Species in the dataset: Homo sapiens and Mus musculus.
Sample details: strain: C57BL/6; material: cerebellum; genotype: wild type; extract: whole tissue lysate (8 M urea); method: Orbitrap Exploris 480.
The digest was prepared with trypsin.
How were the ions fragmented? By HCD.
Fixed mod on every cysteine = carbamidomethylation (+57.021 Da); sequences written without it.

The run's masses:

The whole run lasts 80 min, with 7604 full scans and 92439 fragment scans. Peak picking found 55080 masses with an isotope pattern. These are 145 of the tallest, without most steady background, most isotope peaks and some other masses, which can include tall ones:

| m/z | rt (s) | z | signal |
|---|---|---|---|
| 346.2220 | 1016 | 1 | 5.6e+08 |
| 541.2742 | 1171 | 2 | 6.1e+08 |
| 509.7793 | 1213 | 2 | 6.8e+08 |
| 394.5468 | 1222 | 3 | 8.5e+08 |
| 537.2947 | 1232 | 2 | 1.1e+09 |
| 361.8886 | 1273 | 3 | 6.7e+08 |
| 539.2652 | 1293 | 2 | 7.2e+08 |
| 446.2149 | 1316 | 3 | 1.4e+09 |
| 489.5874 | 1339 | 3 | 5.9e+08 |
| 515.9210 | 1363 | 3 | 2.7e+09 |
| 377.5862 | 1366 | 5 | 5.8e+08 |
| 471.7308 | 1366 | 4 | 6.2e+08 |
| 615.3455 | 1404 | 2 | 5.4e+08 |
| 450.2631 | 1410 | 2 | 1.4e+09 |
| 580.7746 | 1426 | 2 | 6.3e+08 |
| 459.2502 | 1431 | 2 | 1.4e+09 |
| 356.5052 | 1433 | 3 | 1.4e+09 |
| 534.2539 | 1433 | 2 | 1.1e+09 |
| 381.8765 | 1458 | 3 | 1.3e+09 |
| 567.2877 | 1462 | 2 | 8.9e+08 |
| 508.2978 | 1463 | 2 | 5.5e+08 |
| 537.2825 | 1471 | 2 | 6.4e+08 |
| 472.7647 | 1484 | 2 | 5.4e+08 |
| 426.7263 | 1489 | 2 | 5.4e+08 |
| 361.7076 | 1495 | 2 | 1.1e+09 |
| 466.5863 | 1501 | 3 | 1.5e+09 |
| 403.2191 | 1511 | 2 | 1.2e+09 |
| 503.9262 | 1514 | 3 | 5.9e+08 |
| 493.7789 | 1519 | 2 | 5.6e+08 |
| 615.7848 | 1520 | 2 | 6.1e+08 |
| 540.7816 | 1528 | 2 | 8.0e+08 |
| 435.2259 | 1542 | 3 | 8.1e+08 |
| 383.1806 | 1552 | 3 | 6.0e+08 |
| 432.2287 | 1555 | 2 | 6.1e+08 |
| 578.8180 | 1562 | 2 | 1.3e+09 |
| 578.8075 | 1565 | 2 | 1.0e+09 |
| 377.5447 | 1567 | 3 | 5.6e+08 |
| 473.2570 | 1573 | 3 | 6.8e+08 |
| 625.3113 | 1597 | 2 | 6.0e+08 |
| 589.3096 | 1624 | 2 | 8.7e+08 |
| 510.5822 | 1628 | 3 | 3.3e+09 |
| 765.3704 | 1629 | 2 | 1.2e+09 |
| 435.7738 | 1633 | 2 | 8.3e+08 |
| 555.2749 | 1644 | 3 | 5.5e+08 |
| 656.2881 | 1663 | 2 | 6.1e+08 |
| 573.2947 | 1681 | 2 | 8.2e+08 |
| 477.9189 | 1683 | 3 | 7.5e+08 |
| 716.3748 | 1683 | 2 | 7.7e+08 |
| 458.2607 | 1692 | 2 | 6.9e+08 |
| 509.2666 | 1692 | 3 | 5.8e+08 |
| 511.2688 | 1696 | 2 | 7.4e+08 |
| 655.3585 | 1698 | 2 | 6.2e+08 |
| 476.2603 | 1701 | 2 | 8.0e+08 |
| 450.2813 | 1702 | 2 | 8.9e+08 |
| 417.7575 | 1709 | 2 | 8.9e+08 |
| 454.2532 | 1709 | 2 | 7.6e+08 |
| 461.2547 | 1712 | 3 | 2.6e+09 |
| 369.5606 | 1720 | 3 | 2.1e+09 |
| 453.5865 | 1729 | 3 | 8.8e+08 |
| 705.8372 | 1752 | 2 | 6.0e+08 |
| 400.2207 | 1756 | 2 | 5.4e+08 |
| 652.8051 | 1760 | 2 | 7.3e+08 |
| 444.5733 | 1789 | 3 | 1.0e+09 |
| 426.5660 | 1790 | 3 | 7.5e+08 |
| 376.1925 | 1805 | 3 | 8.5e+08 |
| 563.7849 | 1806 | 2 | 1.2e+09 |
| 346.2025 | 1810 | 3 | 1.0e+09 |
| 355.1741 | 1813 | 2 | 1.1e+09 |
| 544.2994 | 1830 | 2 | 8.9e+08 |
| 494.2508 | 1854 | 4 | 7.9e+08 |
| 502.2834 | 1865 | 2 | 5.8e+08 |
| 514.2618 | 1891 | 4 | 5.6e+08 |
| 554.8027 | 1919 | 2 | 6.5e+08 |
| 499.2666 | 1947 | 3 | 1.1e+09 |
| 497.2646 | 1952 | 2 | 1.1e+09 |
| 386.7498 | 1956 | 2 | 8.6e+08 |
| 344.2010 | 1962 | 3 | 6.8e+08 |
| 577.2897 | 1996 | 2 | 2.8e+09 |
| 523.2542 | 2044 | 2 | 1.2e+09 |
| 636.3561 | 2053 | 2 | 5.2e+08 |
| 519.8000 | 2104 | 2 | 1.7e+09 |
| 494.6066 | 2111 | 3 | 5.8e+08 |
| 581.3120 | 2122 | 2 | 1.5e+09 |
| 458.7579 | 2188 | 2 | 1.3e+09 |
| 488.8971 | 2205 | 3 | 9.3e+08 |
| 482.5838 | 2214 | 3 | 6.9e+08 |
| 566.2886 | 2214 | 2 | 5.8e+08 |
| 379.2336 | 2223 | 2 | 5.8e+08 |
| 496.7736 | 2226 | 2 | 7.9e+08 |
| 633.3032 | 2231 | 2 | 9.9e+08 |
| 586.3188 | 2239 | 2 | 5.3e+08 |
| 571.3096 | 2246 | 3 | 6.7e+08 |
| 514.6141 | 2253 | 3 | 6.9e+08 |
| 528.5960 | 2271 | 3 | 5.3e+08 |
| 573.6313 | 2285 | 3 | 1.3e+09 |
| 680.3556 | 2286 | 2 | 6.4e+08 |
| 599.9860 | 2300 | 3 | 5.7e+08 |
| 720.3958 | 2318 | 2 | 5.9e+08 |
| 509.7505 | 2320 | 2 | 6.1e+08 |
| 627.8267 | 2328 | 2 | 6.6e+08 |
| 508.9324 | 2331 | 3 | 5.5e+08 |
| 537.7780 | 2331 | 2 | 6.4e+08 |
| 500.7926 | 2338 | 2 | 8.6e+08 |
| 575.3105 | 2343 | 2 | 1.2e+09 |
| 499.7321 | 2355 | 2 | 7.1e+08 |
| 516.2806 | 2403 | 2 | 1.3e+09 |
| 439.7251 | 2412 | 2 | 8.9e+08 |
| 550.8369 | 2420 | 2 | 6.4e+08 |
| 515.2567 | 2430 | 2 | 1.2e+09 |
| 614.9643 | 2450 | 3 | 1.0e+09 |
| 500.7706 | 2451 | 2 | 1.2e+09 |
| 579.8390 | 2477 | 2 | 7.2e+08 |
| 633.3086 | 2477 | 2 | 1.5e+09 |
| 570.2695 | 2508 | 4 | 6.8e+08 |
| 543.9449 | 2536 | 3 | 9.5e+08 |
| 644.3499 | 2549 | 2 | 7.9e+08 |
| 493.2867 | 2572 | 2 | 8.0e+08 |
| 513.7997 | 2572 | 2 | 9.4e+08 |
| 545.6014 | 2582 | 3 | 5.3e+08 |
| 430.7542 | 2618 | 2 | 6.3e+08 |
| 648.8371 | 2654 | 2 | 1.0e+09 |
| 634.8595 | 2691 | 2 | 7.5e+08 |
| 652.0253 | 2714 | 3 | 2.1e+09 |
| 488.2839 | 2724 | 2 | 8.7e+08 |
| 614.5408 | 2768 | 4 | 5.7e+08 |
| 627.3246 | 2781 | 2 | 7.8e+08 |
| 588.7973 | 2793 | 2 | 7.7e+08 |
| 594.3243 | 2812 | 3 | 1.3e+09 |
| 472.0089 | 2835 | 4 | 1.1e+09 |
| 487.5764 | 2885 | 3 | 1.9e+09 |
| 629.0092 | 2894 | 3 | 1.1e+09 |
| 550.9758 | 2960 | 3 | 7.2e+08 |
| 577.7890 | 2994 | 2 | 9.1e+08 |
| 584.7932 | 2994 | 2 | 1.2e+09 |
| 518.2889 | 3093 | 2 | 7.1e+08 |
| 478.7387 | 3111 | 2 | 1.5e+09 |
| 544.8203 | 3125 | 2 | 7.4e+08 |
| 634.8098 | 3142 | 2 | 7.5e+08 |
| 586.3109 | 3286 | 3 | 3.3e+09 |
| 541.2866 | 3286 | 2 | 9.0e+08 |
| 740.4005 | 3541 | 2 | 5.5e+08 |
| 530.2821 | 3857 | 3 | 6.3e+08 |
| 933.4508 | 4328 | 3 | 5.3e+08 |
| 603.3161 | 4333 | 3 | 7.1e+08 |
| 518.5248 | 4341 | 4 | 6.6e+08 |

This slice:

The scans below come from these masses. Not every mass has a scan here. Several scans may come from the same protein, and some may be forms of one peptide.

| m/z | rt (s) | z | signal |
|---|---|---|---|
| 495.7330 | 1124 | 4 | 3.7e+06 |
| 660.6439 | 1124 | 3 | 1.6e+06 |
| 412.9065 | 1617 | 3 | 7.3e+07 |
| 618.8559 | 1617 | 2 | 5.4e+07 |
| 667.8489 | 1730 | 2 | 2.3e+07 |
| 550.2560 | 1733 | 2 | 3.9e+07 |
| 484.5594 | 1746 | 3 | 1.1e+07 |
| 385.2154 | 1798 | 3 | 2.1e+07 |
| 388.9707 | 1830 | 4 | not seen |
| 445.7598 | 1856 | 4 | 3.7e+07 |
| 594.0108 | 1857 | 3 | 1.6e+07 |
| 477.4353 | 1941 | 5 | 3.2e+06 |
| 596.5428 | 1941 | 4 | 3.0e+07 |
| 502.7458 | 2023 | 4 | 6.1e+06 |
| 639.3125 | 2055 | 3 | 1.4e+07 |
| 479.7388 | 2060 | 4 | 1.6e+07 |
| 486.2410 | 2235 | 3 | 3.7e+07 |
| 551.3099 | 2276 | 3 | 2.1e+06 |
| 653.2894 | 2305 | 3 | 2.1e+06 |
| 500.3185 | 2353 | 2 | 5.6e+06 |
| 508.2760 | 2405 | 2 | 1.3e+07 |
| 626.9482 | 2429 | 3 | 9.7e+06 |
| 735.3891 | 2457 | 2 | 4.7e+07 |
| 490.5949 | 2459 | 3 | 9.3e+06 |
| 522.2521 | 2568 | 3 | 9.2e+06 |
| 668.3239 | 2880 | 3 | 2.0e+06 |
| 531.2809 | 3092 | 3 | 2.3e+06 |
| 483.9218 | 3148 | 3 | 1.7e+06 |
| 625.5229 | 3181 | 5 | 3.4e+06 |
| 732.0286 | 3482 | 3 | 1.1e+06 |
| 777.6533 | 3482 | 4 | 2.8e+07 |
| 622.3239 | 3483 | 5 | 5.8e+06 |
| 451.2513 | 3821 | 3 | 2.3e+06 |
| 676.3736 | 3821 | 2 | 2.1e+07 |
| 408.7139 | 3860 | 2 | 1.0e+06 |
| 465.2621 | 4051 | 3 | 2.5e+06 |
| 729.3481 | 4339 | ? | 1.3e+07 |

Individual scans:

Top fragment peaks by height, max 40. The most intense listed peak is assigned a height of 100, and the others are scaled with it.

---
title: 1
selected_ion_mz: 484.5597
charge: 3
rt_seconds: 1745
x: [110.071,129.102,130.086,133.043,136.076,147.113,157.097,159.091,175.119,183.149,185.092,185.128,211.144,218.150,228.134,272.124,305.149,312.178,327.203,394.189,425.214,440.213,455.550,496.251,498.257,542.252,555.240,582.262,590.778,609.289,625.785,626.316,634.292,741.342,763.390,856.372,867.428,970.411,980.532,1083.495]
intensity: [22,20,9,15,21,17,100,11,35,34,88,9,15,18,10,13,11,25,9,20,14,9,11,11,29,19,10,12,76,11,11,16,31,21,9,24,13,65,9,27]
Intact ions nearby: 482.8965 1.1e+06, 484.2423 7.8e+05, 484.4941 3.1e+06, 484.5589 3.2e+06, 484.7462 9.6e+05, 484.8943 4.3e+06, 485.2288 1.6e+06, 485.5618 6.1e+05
What each peak is:
110.071 immonium H
157.097 a2
159.091 immonium W
175.119 y1
183.149 internal-PL-CO
185.092 b2
211.144 internal-PL
228.134 internal-LN
272.124 b3
305.149 y4-NH3 2+
312.178 y2
394.189 y9 3+
440.213 internal-PLND
455.550 y11 3+
498.257 y3
542.252 y8 2+
555.240 internal-PLNDD
582.262 y9-NH3 2+
590.778 y9 2+
609.289 y4-NH3
625.785 y10-NH3 2+
626.316 y4
634.292 y10 2+
741.342 y5
856.372 y6
970.411 y7
1083.495 y8
Likeliest peptide: SPSPLNDDQWHR
Certainty: 99%
Source protein: Contactin-associated protein-like 2 (Cntnap2, Q9CPW0)

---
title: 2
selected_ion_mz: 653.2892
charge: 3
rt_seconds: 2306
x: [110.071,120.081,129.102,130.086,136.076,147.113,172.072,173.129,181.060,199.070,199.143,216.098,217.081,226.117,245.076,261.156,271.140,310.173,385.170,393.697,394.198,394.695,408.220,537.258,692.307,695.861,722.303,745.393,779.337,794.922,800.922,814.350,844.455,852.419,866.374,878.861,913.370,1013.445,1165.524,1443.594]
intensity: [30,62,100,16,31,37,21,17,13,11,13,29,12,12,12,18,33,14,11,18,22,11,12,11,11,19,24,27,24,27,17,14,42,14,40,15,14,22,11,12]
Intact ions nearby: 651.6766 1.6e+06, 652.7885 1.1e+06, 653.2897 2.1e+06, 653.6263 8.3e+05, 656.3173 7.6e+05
What each peak is:
120.081 immonium F
129.102 y1-H2O
130.086 y1-NH3
147.113 y1
385.170 internal-PATD
692.307 y6
779.337 y7
866.374 y8
1013.445 y9
Likeliest peptide: GSSETPATDVFSSTEEGEK
Certainty: 90%
Source protein: 26S proteasome non-ATPase regulatory subunit 12 (Psmd12, Q9D8W5)

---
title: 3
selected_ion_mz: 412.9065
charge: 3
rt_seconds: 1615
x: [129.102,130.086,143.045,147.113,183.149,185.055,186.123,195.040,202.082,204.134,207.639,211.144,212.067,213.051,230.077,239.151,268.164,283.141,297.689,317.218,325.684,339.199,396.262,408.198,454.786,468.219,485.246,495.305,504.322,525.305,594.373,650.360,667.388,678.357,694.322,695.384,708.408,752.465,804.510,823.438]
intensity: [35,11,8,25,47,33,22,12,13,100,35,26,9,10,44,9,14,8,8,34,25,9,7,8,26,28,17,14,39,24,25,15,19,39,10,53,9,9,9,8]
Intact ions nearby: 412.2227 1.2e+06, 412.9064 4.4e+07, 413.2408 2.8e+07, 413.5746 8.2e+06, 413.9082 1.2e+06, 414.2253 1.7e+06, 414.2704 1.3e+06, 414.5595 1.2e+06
What each peak is:
129.102 y1-H2O
130.086 y1-NH3
147.113 y1
183.149 internal-PL-CO
186.123 y2-H2O
202.082 a2
204.134 y2
207.639 y4 2+
211.144 internal-PL
212.067 b2-H2O
213.051 b2-NH3
230.077 b2
268.164 internal-PLG
283.141 b5-NH3 2+
317.218 y3
396.262 y4-H2O
454.786 y8 2+
468.219 b4-NH3
485.246 b4
495.305 internal-RPLQ
504.322 y9 2+
525.305 y5-NH3
667.388 a6
678.357 b6-NH3
695.384 b6
752.465 y7
823.438 b7
Likeliest peptide: DNVRPLQPLGK
Certainty: 99%
Source protein: Carbonic anhydrase 4 (Ca4, Q64444)

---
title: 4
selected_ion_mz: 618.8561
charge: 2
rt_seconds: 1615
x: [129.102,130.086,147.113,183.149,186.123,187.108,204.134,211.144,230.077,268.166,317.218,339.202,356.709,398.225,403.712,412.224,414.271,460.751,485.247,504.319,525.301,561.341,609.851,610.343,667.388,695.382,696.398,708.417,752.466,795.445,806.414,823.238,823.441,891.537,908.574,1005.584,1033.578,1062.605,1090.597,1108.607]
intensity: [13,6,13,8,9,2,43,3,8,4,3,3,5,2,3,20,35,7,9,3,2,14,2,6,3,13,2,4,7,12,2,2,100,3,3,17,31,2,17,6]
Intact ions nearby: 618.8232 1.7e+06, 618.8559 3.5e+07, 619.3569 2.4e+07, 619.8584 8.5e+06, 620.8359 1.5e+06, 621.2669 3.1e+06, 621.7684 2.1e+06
Same neutral mass as scan 3, in a different charge state and at about the same time. The peaks in common include scan 3's b4, b6, b7, y1, y2, y3, y7 and y9 2+.
What each peak is:
129.102 y1-H2O
130.086 y1-NH3
147.113 y1
183.149 internal-PL-CO
186.123 y2-H2O
187.108 y2-NH3
204.134 y2
211.144 internal-PL
230.077 b2
268.166 internal-PLG
317.218 y3
339.202 internal-PLQ
403.712 b7-NH3 2+
412.224 b7 2+
414.271 y4
460.751 b8 2+
485.247 b4
504.319 y9 2+
525.301 y5-NH3
561.341 y10 2+
609.851 parent-H2O 2+
610.343 parent-NH3 2+
667.388 a6
695.382 b6
752.466 y7
795.445 a7
806.414 b7-NH3
823.441 b7
891.537 y8-NH3
908.574 y8
1005.584 a9
1033.578 b9
1062.605 a10
1090.597 b10
Likeliest peptide: DNVRPLQPLGK
Certainty: 99%
Source protein: Carbonic anhydrase 4 (Ca4, Q64444)

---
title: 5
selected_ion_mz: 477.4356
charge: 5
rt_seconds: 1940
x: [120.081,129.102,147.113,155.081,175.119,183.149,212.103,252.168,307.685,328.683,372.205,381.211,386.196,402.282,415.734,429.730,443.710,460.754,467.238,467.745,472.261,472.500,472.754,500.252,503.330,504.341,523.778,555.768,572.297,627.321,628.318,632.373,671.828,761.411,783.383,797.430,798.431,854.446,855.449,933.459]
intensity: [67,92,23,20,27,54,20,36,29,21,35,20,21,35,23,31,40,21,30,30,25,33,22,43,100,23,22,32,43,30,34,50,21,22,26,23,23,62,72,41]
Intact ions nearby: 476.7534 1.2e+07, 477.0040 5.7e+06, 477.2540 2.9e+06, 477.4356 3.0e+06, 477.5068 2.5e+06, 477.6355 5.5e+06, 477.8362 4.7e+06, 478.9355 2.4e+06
What each peak is:
120.081 immonium F
175.119 y1
328.683 y5 2+
386.196 y6 2+
443.710 y7 2+
500.252 y8 2+
555.768 b10-H2O 2+
671.828 y12 2+
Likeliest peptide: NLHQSNFSLSGAQIDDNNPRR
Certainty: 90%
Source protein: Dihydropyrimidinase-related protein 1 (Crmp1, P97427)

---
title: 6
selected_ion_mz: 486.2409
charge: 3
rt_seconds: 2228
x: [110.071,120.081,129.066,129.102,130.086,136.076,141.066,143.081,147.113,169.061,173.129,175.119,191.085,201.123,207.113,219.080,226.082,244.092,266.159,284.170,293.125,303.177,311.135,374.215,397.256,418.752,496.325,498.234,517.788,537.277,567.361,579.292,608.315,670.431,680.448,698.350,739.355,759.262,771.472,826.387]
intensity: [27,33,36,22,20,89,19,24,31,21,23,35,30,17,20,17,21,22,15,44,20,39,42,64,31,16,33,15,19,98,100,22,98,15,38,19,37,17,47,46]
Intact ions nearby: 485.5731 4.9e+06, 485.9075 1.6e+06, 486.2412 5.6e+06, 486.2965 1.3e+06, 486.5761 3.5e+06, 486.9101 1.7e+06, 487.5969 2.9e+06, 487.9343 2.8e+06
What each peak is:
110.071 immonium H
129.102 y1-H2O
130.086 y1-NH3
147.113 y1
169.061 b2-H2O
266.159 y2-H2O
284.170 y2
397.256 y3
496.325 y4
517.788 y9-H2O 2+
567.361 y5
680.448 y6
759.262 b7-H2O
Likeliest peptide: EGSMENEIAVLHK
Certainty: 99%
Source protein: Calcium/calmodulin-dependent protein kinase type 1 (Camk1, Q91YS8)
Looks chimeric with: AGAGSATLSMAYAGAR (3+, m/z 485.57): b2 129.066, y1 175.119, y3 303.177, y4 374.215, y5 537.277, y6 608.315, y7 739.355, y8 826.387

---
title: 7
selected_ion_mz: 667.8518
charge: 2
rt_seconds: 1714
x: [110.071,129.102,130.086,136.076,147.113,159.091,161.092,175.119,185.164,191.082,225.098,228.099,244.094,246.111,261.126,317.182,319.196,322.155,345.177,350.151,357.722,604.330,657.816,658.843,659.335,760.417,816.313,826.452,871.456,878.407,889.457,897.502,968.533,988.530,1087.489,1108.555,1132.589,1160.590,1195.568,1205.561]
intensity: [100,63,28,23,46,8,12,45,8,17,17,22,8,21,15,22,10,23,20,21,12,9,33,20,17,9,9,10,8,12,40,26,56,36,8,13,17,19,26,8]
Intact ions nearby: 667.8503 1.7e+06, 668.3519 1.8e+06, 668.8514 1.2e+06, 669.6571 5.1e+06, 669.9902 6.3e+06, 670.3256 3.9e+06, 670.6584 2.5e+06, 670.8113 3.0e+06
What each peak is:
136.076 immonium Y
159.091 immonium W
175.119 y1
322.155 a2
350.151 b2
357.722 y6 2+
658.843 parent-H2O 2+
659.335 parent-NH3 2+
826.452 y7-NH3
897.502 y8-NH3
968.533 y9-NH3
1132.589 a10
1160.590 b10
Likeliest peptide: YWAAERVQGVR
Certainty: 90%
Source protein: Secernin-3 (Scrn3, Q3TMH2)

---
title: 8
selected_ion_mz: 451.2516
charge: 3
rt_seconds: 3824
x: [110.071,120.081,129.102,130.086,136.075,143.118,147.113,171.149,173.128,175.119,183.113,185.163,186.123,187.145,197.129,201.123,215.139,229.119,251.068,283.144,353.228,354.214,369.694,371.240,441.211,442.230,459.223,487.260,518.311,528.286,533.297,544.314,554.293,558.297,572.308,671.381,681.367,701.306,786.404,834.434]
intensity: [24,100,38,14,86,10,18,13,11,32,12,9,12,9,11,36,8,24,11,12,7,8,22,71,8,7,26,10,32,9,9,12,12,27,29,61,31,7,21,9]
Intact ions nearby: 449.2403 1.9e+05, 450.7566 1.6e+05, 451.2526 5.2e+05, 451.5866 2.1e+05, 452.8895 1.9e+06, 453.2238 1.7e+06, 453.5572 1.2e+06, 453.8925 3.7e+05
What each peak is:
120.081 immonium F
136.075 immonium Y
175.119 y1
186.123 y3 2+
187.145 internal-TI-CO
197.129 internal-PV
215.139 internal-TI
353.228 y3-H2O
354.214 y3-NH3
371.240 y3
441.211 b4-H2O
459.223 b4
518.311 y4
544.314 a5
554.293 b5-H2O
572.308 b5
671.381 b6
681.367 y5
834.434 b7
Likeliest peptide: PPYTIVYFPVR
Certainty: 99%
Source protein: Glutathione S-transferase P 1 (Gstp1, P19157)

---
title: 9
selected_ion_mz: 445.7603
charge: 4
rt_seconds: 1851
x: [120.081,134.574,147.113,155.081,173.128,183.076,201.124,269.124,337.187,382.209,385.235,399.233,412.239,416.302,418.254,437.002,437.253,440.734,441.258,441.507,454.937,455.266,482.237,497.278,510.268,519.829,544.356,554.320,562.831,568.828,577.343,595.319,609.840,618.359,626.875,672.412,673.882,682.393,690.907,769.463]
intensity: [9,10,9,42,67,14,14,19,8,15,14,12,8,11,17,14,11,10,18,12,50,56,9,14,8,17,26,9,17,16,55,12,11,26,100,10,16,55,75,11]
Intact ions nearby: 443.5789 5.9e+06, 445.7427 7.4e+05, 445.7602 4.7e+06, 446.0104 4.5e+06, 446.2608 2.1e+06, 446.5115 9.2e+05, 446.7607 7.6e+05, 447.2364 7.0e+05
What each peak is:
147.113 y1
173.128 internal-SL-CO
183.076 b2-NH3
201.124 internal-SL
269.124 b3-H2O
382.209 b4-H2O
385.235 y6 2+
416.302 y3
418.254 y10 3+
440.734 b8-H2O 2+
441.258 parent-H2O 4+
441.507 parent-NH3 4+
497.278 b9-H2O 2+
510.268 b5-H2O
519.829 y8 2+
544.356 y4
568.828 y9-NH3 2+
577.343 y9 2+
609.840 b11-H2O 2+
618.359 y10-NH3 2+
626.875 y10 2+
672.412 y5
682.393 y11-NH3 2+
690.907 y11 2+
769.463 y6
Likeliest peptide: QASLQVDRLPQQIRK
Certainty: 99%
Source protein: Contactin-associated protein-like 2 (Cntnap2, Q9CPW0)

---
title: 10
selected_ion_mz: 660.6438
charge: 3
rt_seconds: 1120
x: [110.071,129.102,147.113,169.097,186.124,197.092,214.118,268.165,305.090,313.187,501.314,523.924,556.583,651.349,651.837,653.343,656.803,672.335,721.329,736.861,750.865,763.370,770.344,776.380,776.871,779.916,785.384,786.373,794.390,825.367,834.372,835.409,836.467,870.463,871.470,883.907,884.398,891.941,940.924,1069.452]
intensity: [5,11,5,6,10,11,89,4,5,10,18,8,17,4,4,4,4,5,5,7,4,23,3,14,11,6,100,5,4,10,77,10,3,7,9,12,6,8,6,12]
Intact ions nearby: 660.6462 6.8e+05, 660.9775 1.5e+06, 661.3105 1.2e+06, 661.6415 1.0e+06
What each peak is:
129.102 y1-H2O
147.113 y1
186.124 a2
197.092 b2-NH3
214.118 b2
313.187 b3
501.314 y4
556.583 y14 3+
656.803 b12 2+
672.335 y12-H3PO4 2+
721.329 y12 2+
736.861 y13-H3PO4 2+
785.384 y14-H3PO4 2+
825.367 y14-H2O 2+
834.372 y14 2+
883.907 y15 2+
891.941 y16-H3PO4 2+
940.924 y16 2+
Likeliest peptide: VNVPEESRNGETS(ph)PRTK
Certainty: 85%
Also possible: VNVPEES(ph)RNGETSPRTK [5%]
The site of the modification is ambiguous.
Source protein: Gamma-adducin (Add3, Q9QYB5)

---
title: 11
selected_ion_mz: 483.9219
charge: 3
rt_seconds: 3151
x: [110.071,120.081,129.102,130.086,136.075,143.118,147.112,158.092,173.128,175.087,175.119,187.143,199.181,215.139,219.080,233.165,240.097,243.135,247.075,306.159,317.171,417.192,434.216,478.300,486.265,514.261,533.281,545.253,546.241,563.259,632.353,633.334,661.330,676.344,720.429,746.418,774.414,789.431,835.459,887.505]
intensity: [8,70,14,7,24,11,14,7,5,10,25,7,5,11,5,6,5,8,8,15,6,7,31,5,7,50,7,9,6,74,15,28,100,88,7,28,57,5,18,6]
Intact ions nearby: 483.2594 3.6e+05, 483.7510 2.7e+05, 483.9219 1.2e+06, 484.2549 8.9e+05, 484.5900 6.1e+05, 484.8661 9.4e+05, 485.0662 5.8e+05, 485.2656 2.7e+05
What each peak is:
120.081 immonium F
158.092 y1-NH3
175.119 y1
215.139 internal-LE-CO
243.135 internal-LE
306.159 y2
417.192 y3-NH3
434.216 y3
486.265 a4
514.261 b4
545.253 y4-H2O
563.259 y4
633.334 a5
661.330 b5
676.344 y5
746.418 a6
774.414 b6
789.431 y6
887.505 b7
Likeliest peptide: ERVEFILEQMR
Certainty: 99%
Source protein: 26S proteasome non-ATPase regulatory subunit 12 (Psmd12, Q9D8W5)

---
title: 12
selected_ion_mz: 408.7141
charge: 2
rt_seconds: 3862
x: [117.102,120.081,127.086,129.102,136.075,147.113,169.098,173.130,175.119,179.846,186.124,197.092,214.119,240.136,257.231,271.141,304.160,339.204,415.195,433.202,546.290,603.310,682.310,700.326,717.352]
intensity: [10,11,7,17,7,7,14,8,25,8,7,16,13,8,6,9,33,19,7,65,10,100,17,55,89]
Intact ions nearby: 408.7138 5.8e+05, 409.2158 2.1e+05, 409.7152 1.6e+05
What each peak is:
175.119 y1
186.124 a2
197.092 b2-NH3
214.119 b2
271.141 b3
304.160 y2
415.195 y3-H2O
433.202 y3
546.290 y4
603.310 y5
700.326 y6-NH3
717.352 y6
Likeliest peptide: VNGIEER
Certainty: 99%
Source protein: Dihydropyrimidinase-related protein 1 (Crmp1, P97427) (or a close relative)

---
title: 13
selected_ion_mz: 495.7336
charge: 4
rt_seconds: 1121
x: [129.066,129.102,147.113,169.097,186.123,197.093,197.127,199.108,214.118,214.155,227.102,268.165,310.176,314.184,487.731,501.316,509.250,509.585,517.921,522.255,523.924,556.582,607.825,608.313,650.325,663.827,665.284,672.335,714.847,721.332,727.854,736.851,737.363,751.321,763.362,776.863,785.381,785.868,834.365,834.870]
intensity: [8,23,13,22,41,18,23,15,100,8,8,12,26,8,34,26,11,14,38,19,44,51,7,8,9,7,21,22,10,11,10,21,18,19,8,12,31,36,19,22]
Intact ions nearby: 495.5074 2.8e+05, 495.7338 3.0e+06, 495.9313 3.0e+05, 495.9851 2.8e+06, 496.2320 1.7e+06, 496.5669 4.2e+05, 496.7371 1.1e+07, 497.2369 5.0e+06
The same neutral mass as scan 10, at another charge and at about the same time. Recurring here: that scan's b2, y1, y4, y12 2+, y14 2+ and y14 3+.
What each peak is:
129.102 y1-H2O
147.113 y1
186.123 a2
197.093 b2-NH3
197.127 internal-VP
199.108 internal-PE-CO
214.118 b2
227.102 internal-PE
501.316 y4
522.255 b5-NH3
556.582 y14 3+
607.825 y11-H3PO4 2+
650.325 b6-H2O
672.335 y12-H3PO4 2+
721.332 y12 2+
736.851 y13-H3PO4 2+
785.381 y14-H3PO4 2+
834.365 y14 2+
834.870 y14 2+ M+1
Likeliest peptide: VNVPEESRNGETS(ph)PRTK
Certainty: 60%
Also possible: VNVPEES(ph)RNGETSPRTK [15%]; VNVPEESRNGET(ph)SPRTK [5%]
The site of the modification is ambiguous.
Source protein: Gamma-adducin (Add3, Q9QYB5)

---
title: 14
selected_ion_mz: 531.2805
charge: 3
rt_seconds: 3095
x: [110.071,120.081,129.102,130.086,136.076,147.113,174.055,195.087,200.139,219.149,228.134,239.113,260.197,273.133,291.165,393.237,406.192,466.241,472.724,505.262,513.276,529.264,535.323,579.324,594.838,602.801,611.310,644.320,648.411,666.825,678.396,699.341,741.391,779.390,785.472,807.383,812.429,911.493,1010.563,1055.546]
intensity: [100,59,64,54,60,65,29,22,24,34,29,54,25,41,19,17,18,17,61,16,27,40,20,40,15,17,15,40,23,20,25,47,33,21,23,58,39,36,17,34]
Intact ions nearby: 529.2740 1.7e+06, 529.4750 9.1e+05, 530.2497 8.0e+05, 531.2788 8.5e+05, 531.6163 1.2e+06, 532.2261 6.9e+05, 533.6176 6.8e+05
What each peak is:
110.071 immonium H
120.081 immonium F
129.102 y1-H2O
130.086 y1-NH3
136.076 immonium Y
147.113 y1
260.197 y2
393.237 y6 2+
472.724 b7 2+
513.276 b4
529.264 b8 2+
535.323 y4
602.801 b9 2+
644.320 b5
648.411 y5
666.825 b10 2+
779.390 a6
785.472 y6
807.383 b6
Likeliest peptide: RLENMYHLFQLK
Certainty: 90%
Source protein: Spectrin beta chain, erythrocytic (Sptb, P15508)

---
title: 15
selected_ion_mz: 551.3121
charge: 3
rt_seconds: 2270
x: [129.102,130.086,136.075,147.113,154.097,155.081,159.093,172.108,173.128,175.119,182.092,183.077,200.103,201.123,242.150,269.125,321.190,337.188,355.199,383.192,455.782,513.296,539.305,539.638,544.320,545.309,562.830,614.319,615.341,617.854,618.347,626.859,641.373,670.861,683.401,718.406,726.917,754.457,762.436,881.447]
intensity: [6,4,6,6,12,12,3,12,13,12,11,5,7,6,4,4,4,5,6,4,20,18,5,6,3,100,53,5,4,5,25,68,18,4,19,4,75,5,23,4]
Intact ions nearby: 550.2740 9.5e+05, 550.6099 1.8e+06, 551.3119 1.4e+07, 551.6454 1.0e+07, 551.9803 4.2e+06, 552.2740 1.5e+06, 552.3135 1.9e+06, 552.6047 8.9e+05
Relative to scan 9, this peptide measures about 128.10 Da lighter. Moved by the same mass, divided by the ion's charge: scan 9's y5 to 544.320 (y4 here), y6 to 641.373 (y5 here), y6 2+ to 321.190 (y5 2+ here), y8 2+ to 455.782 (y7 2+ here), y9 2+ to 513.296 (y8 2+ here).
What each peak is:
172.108 a2
173.128 internal-SL-CO
175.119 y1
182.092 b2-H2O
183.077 b2-NH3
200.103 b2
201.123 internal-SL
242.150 internal-LQ
269.125 b3-H2O
321.190 y5 2+
383.192 b4-NH3
455.782 y7 2+
513.296 y8 2+
544.320 y4
545.309 parent-H2O 3+
562.830 y9 2+
617.854 y10-H2O 2+
618.347 y10-NH3 2+
626.859 y10 2+
641.373 y5
683.401 y11 2+
718.406 y12-NH3 2+
726.917 y12 2+
754.457 y6
762.436 y13 2+
881.447 b8-NH3
Likeliest peptide: QASLQVDRLPQQIR
Certainty: 99%
Source protein: Contactin-associated protein-like 2 (Cntnap2, Q9CPW0)

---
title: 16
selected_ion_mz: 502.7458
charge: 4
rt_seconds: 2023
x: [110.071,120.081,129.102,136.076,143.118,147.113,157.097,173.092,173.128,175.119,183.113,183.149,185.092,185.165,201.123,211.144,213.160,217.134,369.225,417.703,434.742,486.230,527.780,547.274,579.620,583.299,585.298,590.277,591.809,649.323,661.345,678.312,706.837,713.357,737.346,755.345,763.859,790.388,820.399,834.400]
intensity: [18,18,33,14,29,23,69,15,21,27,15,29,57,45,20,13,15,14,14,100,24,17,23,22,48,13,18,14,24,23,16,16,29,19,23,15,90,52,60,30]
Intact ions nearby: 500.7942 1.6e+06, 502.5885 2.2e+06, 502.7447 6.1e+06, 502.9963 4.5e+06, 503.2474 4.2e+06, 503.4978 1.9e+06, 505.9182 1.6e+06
Against scan 1, this peptide measures about 556.30 Da heavier. Shared peaks include scan 1's b2 and y1. Moved by the same mass, divided by the ion's charge: scan 1's y8 2+ to 820.399 (y13 2+ here), y9 3+ to 579.620 (y14 3+ here).
What each peak is:
110.071 immonium H
157.097 a2
173.092 internal-TA
173.128 internal-VT-CO
175.119 y1
183.113 internal-VT-H2O
183.149 internal-PL-CO
185.092 b2
201.123 internal-VT
211.144 internal-PL
434.742 y7 2+
527.780 y8 2+
547.274 y13 3+
579.620 y14 3+
583.299 y9-NH3 2+
591.809 y9 2+
649.323 y10 2+
706.837 y11 2+
755.345 y12-NH3 2+
763.859 y12 2+
820.399 y13 2+
Likeliest peptide: SPSPLNDDQWHRVTAER
Certainty: 99%
Source protein: Contactin-associated protein-like 2 (Cntnap2, Q9CPW0)

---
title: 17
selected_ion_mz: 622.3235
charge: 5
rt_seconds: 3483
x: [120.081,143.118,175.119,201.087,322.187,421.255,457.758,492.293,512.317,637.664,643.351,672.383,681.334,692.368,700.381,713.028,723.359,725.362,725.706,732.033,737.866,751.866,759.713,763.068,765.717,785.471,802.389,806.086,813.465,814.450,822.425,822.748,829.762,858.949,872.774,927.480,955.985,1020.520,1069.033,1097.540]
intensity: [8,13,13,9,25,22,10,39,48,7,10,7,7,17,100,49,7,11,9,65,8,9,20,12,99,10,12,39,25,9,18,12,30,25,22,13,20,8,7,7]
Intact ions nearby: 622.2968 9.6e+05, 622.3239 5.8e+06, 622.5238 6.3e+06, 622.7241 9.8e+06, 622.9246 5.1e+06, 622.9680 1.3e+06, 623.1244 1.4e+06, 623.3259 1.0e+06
What each peak is:
120.081 immonium F
175.119 y1
201.087 internal-EA
322.187 y2
421.255 y3
457.758 b8 2+
492.293 y4
512.317 b4
637.664 y17 3+
643.351 b5
672.383 a6
692.368 y6
700.381 b6
713.028 y19 3+
723.359 y12 2+
725.362 b20 3+
732.033 y20 3+
763.068 b21 3+
765.717 y21 3+
785.471 a7
806.086 b22 3+
813.465 b7
822.425 y23 3+
829.762 b23 3+
858.949 y15 2+
872.774 b24 3+
927.480 y16 2+
955.985 y17 2+
1020.520 y18 2+
1069.033 y19 2+
1097.540 y20 2+
Likeliest peptide: RILEMGITGPEGHALSRPEELEAEAVFR
Certainty: 99%
Source protein: Dihydropyrimidinase-related protein 1 (Crmp1, P97427)

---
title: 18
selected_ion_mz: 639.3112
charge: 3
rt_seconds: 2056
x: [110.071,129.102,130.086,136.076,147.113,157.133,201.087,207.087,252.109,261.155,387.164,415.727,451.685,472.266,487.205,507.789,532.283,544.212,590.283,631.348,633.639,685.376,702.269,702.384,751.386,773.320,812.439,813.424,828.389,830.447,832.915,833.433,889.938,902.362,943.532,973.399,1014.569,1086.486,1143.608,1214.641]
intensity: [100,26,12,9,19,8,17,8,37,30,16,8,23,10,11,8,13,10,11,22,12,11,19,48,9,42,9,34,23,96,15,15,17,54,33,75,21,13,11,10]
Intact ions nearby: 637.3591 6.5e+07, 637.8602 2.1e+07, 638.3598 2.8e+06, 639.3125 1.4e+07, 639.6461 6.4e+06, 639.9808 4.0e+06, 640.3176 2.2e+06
What each peak is:
110.071 immonium H
129.102 y1-H2O
130.086 y1-NH3
136.076 immonium Y
147.113 y1
201.087 internal-AE
252.109 b2
261.155 y2
387.164 b7 2+
415.727 y7 2+
451.685 b8 2+
472.266 y8 2+
487.205 b9 2+
507.789 y9 2+
532.283 y4
544.212 b4
631.348 y5
633.639 parent-NH3 3+
702.384 y6
751.386 y14 2+
773.320 b7
812.439 y7-H2O
813.424 y7-NH3
828.389 b15 2+
830.447 y7
832.915 y15 2+
889.938 y16 2+
902.362 b8
943.532 y8
973.399 b9
1014.569 y9
1086.486 b10
1143.608 y10
1214.641 y11
Likeliest peptide: HNYESAAEAIQAVRDNK
Certainty: 99%
Source protein: Glutamate receptor ionotropic, NMDA 1 (Grin1, P35438)

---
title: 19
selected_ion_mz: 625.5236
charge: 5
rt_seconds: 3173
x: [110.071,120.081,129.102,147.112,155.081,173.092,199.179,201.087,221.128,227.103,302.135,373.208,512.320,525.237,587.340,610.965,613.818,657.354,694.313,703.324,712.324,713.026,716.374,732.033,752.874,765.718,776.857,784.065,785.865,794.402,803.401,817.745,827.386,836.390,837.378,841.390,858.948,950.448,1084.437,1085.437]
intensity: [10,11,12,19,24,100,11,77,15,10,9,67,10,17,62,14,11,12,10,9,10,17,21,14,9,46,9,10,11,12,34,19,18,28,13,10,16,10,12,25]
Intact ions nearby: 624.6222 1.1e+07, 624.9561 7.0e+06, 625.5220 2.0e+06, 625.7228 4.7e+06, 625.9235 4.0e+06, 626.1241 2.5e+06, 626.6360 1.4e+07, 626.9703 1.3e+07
Compared with scan 17, this peptide measures about 16.00 Da heavier. Recurring here: scan 17's b4, y15 2+, y19 3+, y20 3+ and y21 3+. Shifted by that mass: that scan's b6 to 716.374.
What each peak is:
110.071 immonium H
120.081 immonium F
512.320 b4
713.026 y19 3+
716.374 b6
732.033 y20 3+
765.718 y21 3+
858.948 y15 2+
Likeliest peptide: RILEM(ox)GITGPEGHALSRPEELEAEAVFR
Certainty: 60%
Source protein: Dihydropyrimidinase-related protein 1 (Crmp1, P97427), if the peptide is right

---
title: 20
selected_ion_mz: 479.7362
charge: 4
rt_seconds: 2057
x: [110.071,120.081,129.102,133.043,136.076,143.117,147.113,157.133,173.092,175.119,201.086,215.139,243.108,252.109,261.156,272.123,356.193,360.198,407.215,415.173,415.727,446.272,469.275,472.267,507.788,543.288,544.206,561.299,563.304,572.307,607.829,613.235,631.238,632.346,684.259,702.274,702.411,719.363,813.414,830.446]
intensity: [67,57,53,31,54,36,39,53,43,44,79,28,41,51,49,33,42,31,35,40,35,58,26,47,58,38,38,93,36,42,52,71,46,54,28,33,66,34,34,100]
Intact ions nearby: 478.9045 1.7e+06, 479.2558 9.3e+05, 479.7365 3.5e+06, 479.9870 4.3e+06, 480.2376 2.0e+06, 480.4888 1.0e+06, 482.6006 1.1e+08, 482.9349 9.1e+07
The same neutral mass as scan 18, in a different charge state and at about the same time. The peaks in common include scan 18's b2, b4, y1, y2, y7, y7 2+, y8 2+ and y9 2+.
What each peak is:
110.071 immonium H
129.102 y1-H2O
136.076 immonium Y
147.113 y1
173.092 internal-AE-CO
201.086 internal-AE
252.109 b2
261.156 y2
272.123 internal-AAE
407.215 y7-NH3 2+
415.173 b3
415.727 y7 2+
472.267 y8 2+
507.788 y9 2+
544.206 b4
563.304 y10-H2O 2+
572.307 y10 2+
607.829 y11 2+
613.235 b5-H2O
631.238 b5
702.274 b6
813.414 y7-NH3
830.446 y7
Likeliest peptide: HNYESAAEAIQAVRDNK
Certainty: 99%
Source protein: Glutamate receptor ionotropic, NMDA 1 (Grin1, P35438)

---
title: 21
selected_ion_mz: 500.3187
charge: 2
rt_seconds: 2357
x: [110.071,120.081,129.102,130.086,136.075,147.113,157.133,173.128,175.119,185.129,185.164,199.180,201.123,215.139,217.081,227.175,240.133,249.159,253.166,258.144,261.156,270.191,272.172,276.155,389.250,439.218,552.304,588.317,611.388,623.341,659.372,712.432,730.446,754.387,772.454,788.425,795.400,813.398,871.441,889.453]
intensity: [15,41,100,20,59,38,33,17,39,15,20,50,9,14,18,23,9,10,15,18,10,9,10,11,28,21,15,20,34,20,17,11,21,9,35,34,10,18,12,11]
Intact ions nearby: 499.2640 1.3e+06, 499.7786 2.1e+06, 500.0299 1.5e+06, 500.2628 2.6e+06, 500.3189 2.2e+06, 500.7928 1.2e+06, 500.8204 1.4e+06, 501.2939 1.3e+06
What each peak is:
175.119 y1
253.166 b2-NH3
270.191 b2
389.250 y3
611.388 b5
712.432 b6
730.446 y6
Likeliest peptide: LRLIDTLR
Certainty: 90%
Source protein: 26S proteasome non-ATPase regulatory subunit 12 (Psmd12, Q9D8W5)

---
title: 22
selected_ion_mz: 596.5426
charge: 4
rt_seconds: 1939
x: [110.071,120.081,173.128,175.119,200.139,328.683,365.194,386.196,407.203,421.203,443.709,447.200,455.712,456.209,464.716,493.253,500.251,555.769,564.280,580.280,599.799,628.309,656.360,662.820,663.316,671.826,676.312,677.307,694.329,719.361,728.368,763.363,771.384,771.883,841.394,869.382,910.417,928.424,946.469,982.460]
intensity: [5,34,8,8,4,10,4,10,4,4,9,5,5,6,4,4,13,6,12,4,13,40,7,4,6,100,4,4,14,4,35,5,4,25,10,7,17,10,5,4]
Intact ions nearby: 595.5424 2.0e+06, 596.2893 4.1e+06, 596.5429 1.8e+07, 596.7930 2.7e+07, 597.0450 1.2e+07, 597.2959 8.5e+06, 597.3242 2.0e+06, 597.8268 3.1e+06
The same neutral mass as scan 5, at another charge and at about the same time. Recurring here: that scan's y1, y5 2+, y6 2+, y7 2+, y8 2+ and y12 2+.
What each peak is:
110.071 immonium H
120.081 immonium F
175.119 y1
200.139 a2
328.683 y5 2+
365.194 b3
386.196 y6 2+
421.203 b7 2+
443.709 y7 2+
455.712 b8-H2O 2+
464.716 b8 2+
493.253 b4
500.251 y8 2+
555.769 b10-H2O 2+
564.280 y9 2+
580.280 b5
599.799 y10 2+
628.309 y11 2+
656.360 y5
662.820 y12-H2O 2+
663.316 y12-NH3 2+
671.826 y12 2+
676.312 b6-H2O
694.329 b6
719.361 y13-H2O 2+
728.368 y13 2+
771.384 y6
771.883 y14 2+
841.394 b7
869.382 y7-NH3
910.417 b8-H2O
928.424 b8
982.460 y8-NH3
Likeliest peptide: NLHQSNFSLSGAQIDDNNPRR
Certainty: 99%
Source protein: Dihydropyrimidinase-related protein 1 (Crmp1, P97427)

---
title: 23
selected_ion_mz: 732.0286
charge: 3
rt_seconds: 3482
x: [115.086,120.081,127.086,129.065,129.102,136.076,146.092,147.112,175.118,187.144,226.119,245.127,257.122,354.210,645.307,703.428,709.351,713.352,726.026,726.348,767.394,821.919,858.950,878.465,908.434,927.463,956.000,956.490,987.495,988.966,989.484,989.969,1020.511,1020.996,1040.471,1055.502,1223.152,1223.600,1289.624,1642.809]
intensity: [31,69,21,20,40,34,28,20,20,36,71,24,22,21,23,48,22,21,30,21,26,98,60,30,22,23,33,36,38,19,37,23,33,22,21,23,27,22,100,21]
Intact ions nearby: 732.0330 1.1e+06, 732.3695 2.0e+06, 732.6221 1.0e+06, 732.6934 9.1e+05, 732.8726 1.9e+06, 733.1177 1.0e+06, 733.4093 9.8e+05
Compared with scan 17, the neutral mass is about 913.52 Da lighter. The peaks in common include scan 17's y1, y15 2+, y16 2+, y17 2+ and y18 2+.
What each peak is:
120.081 immonium F
127.086 a2
175.118 y1
726.026 parent-H2O 3+
726.348 parent-NH3 3+
858.950 y15 2+
927.463 y16 2+
956.000 y17 2+
1020.511 y18 2+
1289.624 y11
Likeliest peptide: GPEGHALSRPEELEAEAVFR
Certainty: 65%
Source protein: Dihydropyrimidinase-related protein 1 (Crmp1, P97427), if the peptide is right

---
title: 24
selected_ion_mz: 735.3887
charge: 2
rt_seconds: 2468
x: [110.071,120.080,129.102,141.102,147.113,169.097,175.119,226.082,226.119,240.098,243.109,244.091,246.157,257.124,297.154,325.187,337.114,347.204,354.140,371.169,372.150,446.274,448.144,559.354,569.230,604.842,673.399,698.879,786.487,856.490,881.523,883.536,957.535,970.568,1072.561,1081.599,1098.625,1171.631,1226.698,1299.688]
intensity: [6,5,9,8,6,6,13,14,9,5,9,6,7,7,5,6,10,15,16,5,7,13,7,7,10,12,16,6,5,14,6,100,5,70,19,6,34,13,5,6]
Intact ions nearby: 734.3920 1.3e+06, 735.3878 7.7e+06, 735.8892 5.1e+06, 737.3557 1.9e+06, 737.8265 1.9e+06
What each peak is:
175.119 y1
226.082 b2-H2O
243.109 internal-NQ
244.091 b2
246.157 y2
257.124 internal-QQ
325.187 internal-PIN
347.204 y3
354.140 b3-H2O
371.169 internal-NQQ
372.150 b3
446.274 y4
559.354 y5
569.230 b5-H2O
604.842 y11-H2O 2+
673.399 y6
786.487 y7
883.536 y8
970.568 y9
1081.599 y10-NH3
1098.625 y10
1226.698 y11
Likeliest peptide: ENQQSPINIVTAR
Certainty: 99%
Source protein: Carbonic anhydrase 4 (Ca4, Q64444)

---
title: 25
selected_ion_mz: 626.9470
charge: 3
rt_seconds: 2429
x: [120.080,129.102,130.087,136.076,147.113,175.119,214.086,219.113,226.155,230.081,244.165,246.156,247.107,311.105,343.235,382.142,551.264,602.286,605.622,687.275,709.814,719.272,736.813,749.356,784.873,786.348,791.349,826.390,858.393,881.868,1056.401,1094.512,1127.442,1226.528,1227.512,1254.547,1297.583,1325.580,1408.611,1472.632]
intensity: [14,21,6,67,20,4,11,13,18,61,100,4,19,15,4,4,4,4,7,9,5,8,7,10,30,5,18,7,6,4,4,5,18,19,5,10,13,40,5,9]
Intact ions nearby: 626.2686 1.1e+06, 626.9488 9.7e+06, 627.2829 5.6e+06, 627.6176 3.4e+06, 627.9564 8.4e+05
What each peak is:
129.102 y1-H2O
130.087 y1-NH3
136.076 immonium Y
147.113 y1
226.155 y2-H2O
244.165 y2
247.107 b2-CH4SO
311.105 b2
343.235 y3
382.142 b3
719.272 b11 2+
749.356 y12 2+
784.873 y13 2+
826.390 y14-CH4SO 2+
858.393 y14 2+
Likeliest peptide: YM(ox)ACCMLYRGDVVPK
Certainty: 99%
Source protein: Tubulin alpha-3 chain (Tuba3a, P05214) (or a close relative)

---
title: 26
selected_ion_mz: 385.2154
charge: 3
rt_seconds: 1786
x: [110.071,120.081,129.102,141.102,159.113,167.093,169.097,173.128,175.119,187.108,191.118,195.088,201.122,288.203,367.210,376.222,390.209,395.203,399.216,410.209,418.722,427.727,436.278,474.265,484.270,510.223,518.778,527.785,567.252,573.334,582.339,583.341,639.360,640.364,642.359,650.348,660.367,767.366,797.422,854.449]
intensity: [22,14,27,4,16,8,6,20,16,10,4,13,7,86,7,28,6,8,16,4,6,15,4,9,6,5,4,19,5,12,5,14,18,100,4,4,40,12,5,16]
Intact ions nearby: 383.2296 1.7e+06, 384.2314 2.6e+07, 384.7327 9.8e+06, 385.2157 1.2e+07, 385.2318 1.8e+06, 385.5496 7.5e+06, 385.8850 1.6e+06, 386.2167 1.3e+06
What each peak is:
110.071 immonium H
159.113 a2
167.093 internal-GH-CO
169.097 b2-H2O
173.128 internal-SL-CO
175.119 y1
187.108 b2
195.088 internal-GH
201.122 internal-SL
288.203 y2
390.209 y7-H2O 2+
395.203 internal-SLGH
399.216 y7 2+
418.722 y8-H2O 2+
427.727 y8 2+
474.265 y4
484.270 y9 2+
518.778 y10-H2O 2+
527.785 y10 2+
573.334 y5
642.359 y6-H2O
660.367 y6
797.422 y7
854.449 y8
Likeliest peptide: VSLGHSVADLR
Certainty: 99%
Source protein: N-acetylglucosamine-6-phosphate deacetylase (Amdhd2, Q8JZV7)

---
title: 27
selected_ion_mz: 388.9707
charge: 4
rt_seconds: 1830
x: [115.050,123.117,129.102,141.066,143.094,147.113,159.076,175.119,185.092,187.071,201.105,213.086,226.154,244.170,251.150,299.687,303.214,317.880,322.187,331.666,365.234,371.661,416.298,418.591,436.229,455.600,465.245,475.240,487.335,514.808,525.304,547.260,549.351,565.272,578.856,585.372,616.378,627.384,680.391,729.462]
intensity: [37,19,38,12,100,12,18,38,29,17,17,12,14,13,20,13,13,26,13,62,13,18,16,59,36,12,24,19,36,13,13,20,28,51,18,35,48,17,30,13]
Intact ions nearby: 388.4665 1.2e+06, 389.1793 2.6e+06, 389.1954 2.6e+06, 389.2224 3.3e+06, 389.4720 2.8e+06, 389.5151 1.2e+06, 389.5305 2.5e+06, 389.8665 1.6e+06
What each peak is:
129.102 y1-H2O
147.113 y1
244.170 y4 2+
299.687 y5-H2O 2+
365.234 y6 2+
416.298 y3
487.335 y4
616.378 y5
729.462 y6
Likeliest peptide: KQ(deam)FGHPQIEARIK
Certainty: 45%
Also possible: KQFGHPQ(deam)IEARIK [30%]
Source protein: Spectrin beta chain, erythrocytic (SPTB, P11277, Homo sapiens), if the peptide is right

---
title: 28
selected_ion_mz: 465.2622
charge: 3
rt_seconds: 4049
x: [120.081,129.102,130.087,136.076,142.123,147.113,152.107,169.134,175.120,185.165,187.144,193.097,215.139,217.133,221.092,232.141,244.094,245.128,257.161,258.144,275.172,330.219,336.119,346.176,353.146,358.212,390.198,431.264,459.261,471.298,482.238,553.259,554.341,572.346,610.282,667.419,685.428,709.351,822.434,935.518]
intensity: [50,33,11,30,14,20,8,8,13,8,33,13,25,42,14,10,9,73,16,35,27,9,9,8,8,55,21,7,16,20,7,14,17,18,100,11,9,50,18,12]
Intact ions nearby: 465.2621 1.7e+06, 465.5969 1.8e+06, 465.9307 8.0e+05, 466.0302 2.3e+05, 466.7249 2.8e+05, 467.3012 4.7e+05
What each peak is:
120.081 immonium F
129.102 y1-H2O
130.087 y1-NH3
136.076 immonium Y
147.113 y1
187.144 a2
193.097 internal-GY-CO
215.139 b2
217.133 internal-PF-CO
221.092 internal-GY
244.094 internal-DQ
245.128 internal-PF
257.161 y2-H2O
258.144 y2-NH3
275.172 y2
336.119 internal-GYD
346.176 y6-H2O 2+
358.212 internal-PFI
390.198 y3
431.264 a4
459.261 b4
471.298 internal-PFIL
553.259 y4
572.346 b5
610.282 y5
667.419 b6-H2O
685.428 b6
709.351 y6
822.434 y7
935.518 y8
Likeliest peptide: LTPFILVGYDQK
Certainty: 99%
Source protein: Carbonic anhydrase 4 (Ca4, Q64444)

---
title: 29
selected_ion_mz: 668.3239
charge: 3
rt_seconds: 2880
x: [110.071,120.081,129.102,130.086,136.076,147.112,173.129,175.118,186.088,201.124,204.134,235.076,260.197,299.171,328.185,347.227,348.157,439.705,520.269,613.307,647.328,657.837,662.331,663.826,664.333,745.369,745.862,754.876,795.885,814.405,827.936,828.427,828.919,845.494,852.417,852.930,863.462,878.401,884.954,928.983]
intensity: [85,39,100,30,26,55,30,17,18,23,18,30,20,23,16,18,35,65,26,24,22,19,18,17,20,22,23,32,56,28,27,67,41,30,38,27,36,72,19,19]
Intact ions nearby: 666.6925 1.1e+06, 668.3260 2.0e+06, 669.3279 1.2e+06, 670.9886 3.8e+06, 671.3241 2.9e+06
What each peak is:
110.071 immonium H
120.081 immonium F
129.102 y1-H2O
130.086 y1-NH3
147.112 y1
235.076 b2
260.197 y2
348.157 b3
657.837 y13 2+
662.331 parent-H2O 3+
745.862 y15-H2O 2+
754.876 y15 2+
845.494 y8
884.954 y17 2+
Likeliest peptide: M(ox)SIFGHSMGGHGALICALK
Certainty: 90%
Source protein: S-formylglutathione hydrolase (Esd, Q9R0P3)

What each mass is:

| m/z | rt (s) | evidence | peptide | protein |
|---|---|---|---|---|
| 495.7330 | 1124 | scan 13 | VNVPEESRNGETS(ph)PRTK (site uncertain) | Add3 |
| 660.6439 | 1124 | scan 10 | VNVPEESRNGETS(ph)PRTK (site uncertain) | Add3 |
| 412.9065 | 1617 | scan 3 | DNVRPLQPLGK | Ca4 |
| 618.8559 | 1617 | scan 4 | DNVRPLQPLGK | Ca4 |
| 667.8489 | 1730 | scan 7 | YWAAERVQGVR | Scrn3 |
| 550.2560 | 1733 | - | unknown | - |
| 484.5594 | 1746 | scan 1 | SPSPLNDDQWHR | Cntnap2 |
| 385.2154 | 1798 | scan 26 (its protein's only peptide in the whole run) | VSLGHSVADLR | Amdhd2 (rests on one peptide) |
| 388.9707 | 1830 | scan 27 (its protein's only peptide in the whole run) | KQ(deam)FGHPQIEARIK (only a guess) | SPTB, if the peptide is right (rests on one peptide) |
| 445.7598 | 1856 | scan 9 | QASLQVDRLPQQIRK | Cntnap2 |
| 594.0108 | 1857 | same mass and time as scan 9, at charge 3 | QASLQVDRLPQQIRK | Cntnap2 |
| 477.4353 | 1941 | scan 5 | NLHQSNFSLSGAQIDDNNPRR | Crmp1 |
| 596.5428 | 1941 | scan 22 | NLHQSNFSLSGAQIDDNNPRR | Crmp1 |
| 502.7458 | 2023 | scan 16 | SPSPLNDDQWHRVTAER | Cntnap2 |
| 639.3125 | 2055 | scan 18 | HNYESAAEAIQAVRDNK | Grin1 |
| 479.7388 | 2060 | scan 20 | HNYESAAEAIQAVRDNK | Grin1 |
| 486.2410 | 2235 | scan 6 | EGSMENEIAVLHK | Camk1 |
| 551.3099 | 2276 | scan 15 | QASLQVDRLPQQIR | Cntnap2 |
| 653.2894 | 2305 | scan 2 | GSSETPATDVFSSTEEGEK | Psmd12 |
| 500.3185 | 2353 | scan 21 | LRLIDTLR | Psmd12 |
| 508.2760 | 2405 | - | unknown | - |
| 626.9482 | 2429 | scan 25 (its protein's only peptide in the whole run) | YM(ox)ACCMLYRGDVVPK | Tuba3a (or a close relative) (rests on one peptide) |
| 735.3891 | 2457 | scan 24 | ENQQSPINIVTAR | Ca4 |
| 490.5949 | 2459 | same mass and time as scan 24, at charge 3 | ENQQSPINIVTAR | Ca4 |
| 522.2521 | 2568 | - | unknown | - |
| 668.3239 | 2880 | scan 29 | M(ox)SIFGHSMGGHGALICALK | Esd |
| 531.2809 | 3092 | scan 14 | RLENMYHLFQLK | Sptb |
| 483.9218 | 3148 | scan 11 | ERVEFILEQMR | Psmd12 |
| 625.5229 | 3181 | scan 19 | RILEM(ox)GITGPEGHALSRPEELEAEAVFR (uncertain) | Crmp1, if the peptide is right |
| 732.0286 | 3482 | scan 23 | GPEGHALSRPEELEAEAVFR (uncertain) | Crmp1, if the peptide is right |
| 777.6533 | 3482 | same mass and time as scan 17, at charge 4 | RILEMGITGPEGHALSRPEELEAEAVFR | Crmp1 |
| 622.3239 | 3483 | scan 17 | RILEMGITGPEGHALSRPEELEAEAVFR | Crmp1 |
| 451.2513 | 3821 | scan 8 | PPYTIVYFPVR | Gstp1 |
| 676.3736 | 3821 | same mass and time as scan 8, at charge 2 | PPYTIVYFPVR | Gstp1 |
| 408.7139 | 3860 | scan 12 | VNGIEER | Crmp1 (or a close relative) |
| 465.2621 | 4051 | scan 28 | LTPFILVGYDQK | Ca4 |
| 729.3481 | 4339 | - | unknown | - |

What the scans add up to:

- Scans 1, 9, 15 and 16: 4 peptides of Contactin-associated protein-like 2 (Cntnap2, Q9CPW0). These scans cover residues 873-889 and 893-907 of its 1332 residues.
- Scans 2, 11 and 21: 3 peptides of 26S proteasome non-ATPase regulatory subunit 12 (Psmd12, Q9D8W5). These scans cover residues 122-129, 181-191 and 331-349 of its 456 residues.
- Scans 3, 4, 24 and 28: 3 peptides of Carbonic anhydrase 4 (Ca4, Q64444). These scans cover residues 47-59, 66-77 and 261-271 of its 305 residues.
- Scans 5, 12, 17 and 22: 3 peptides of Dihydropyrimidinase-related protein 1 (Crmp1, P97427). These scans cover residues 211-238, 355-361 and 533-553 of its 572 residues. 1 of the peptides could also come from a close relative. Scans 19 and 23 may belong here too.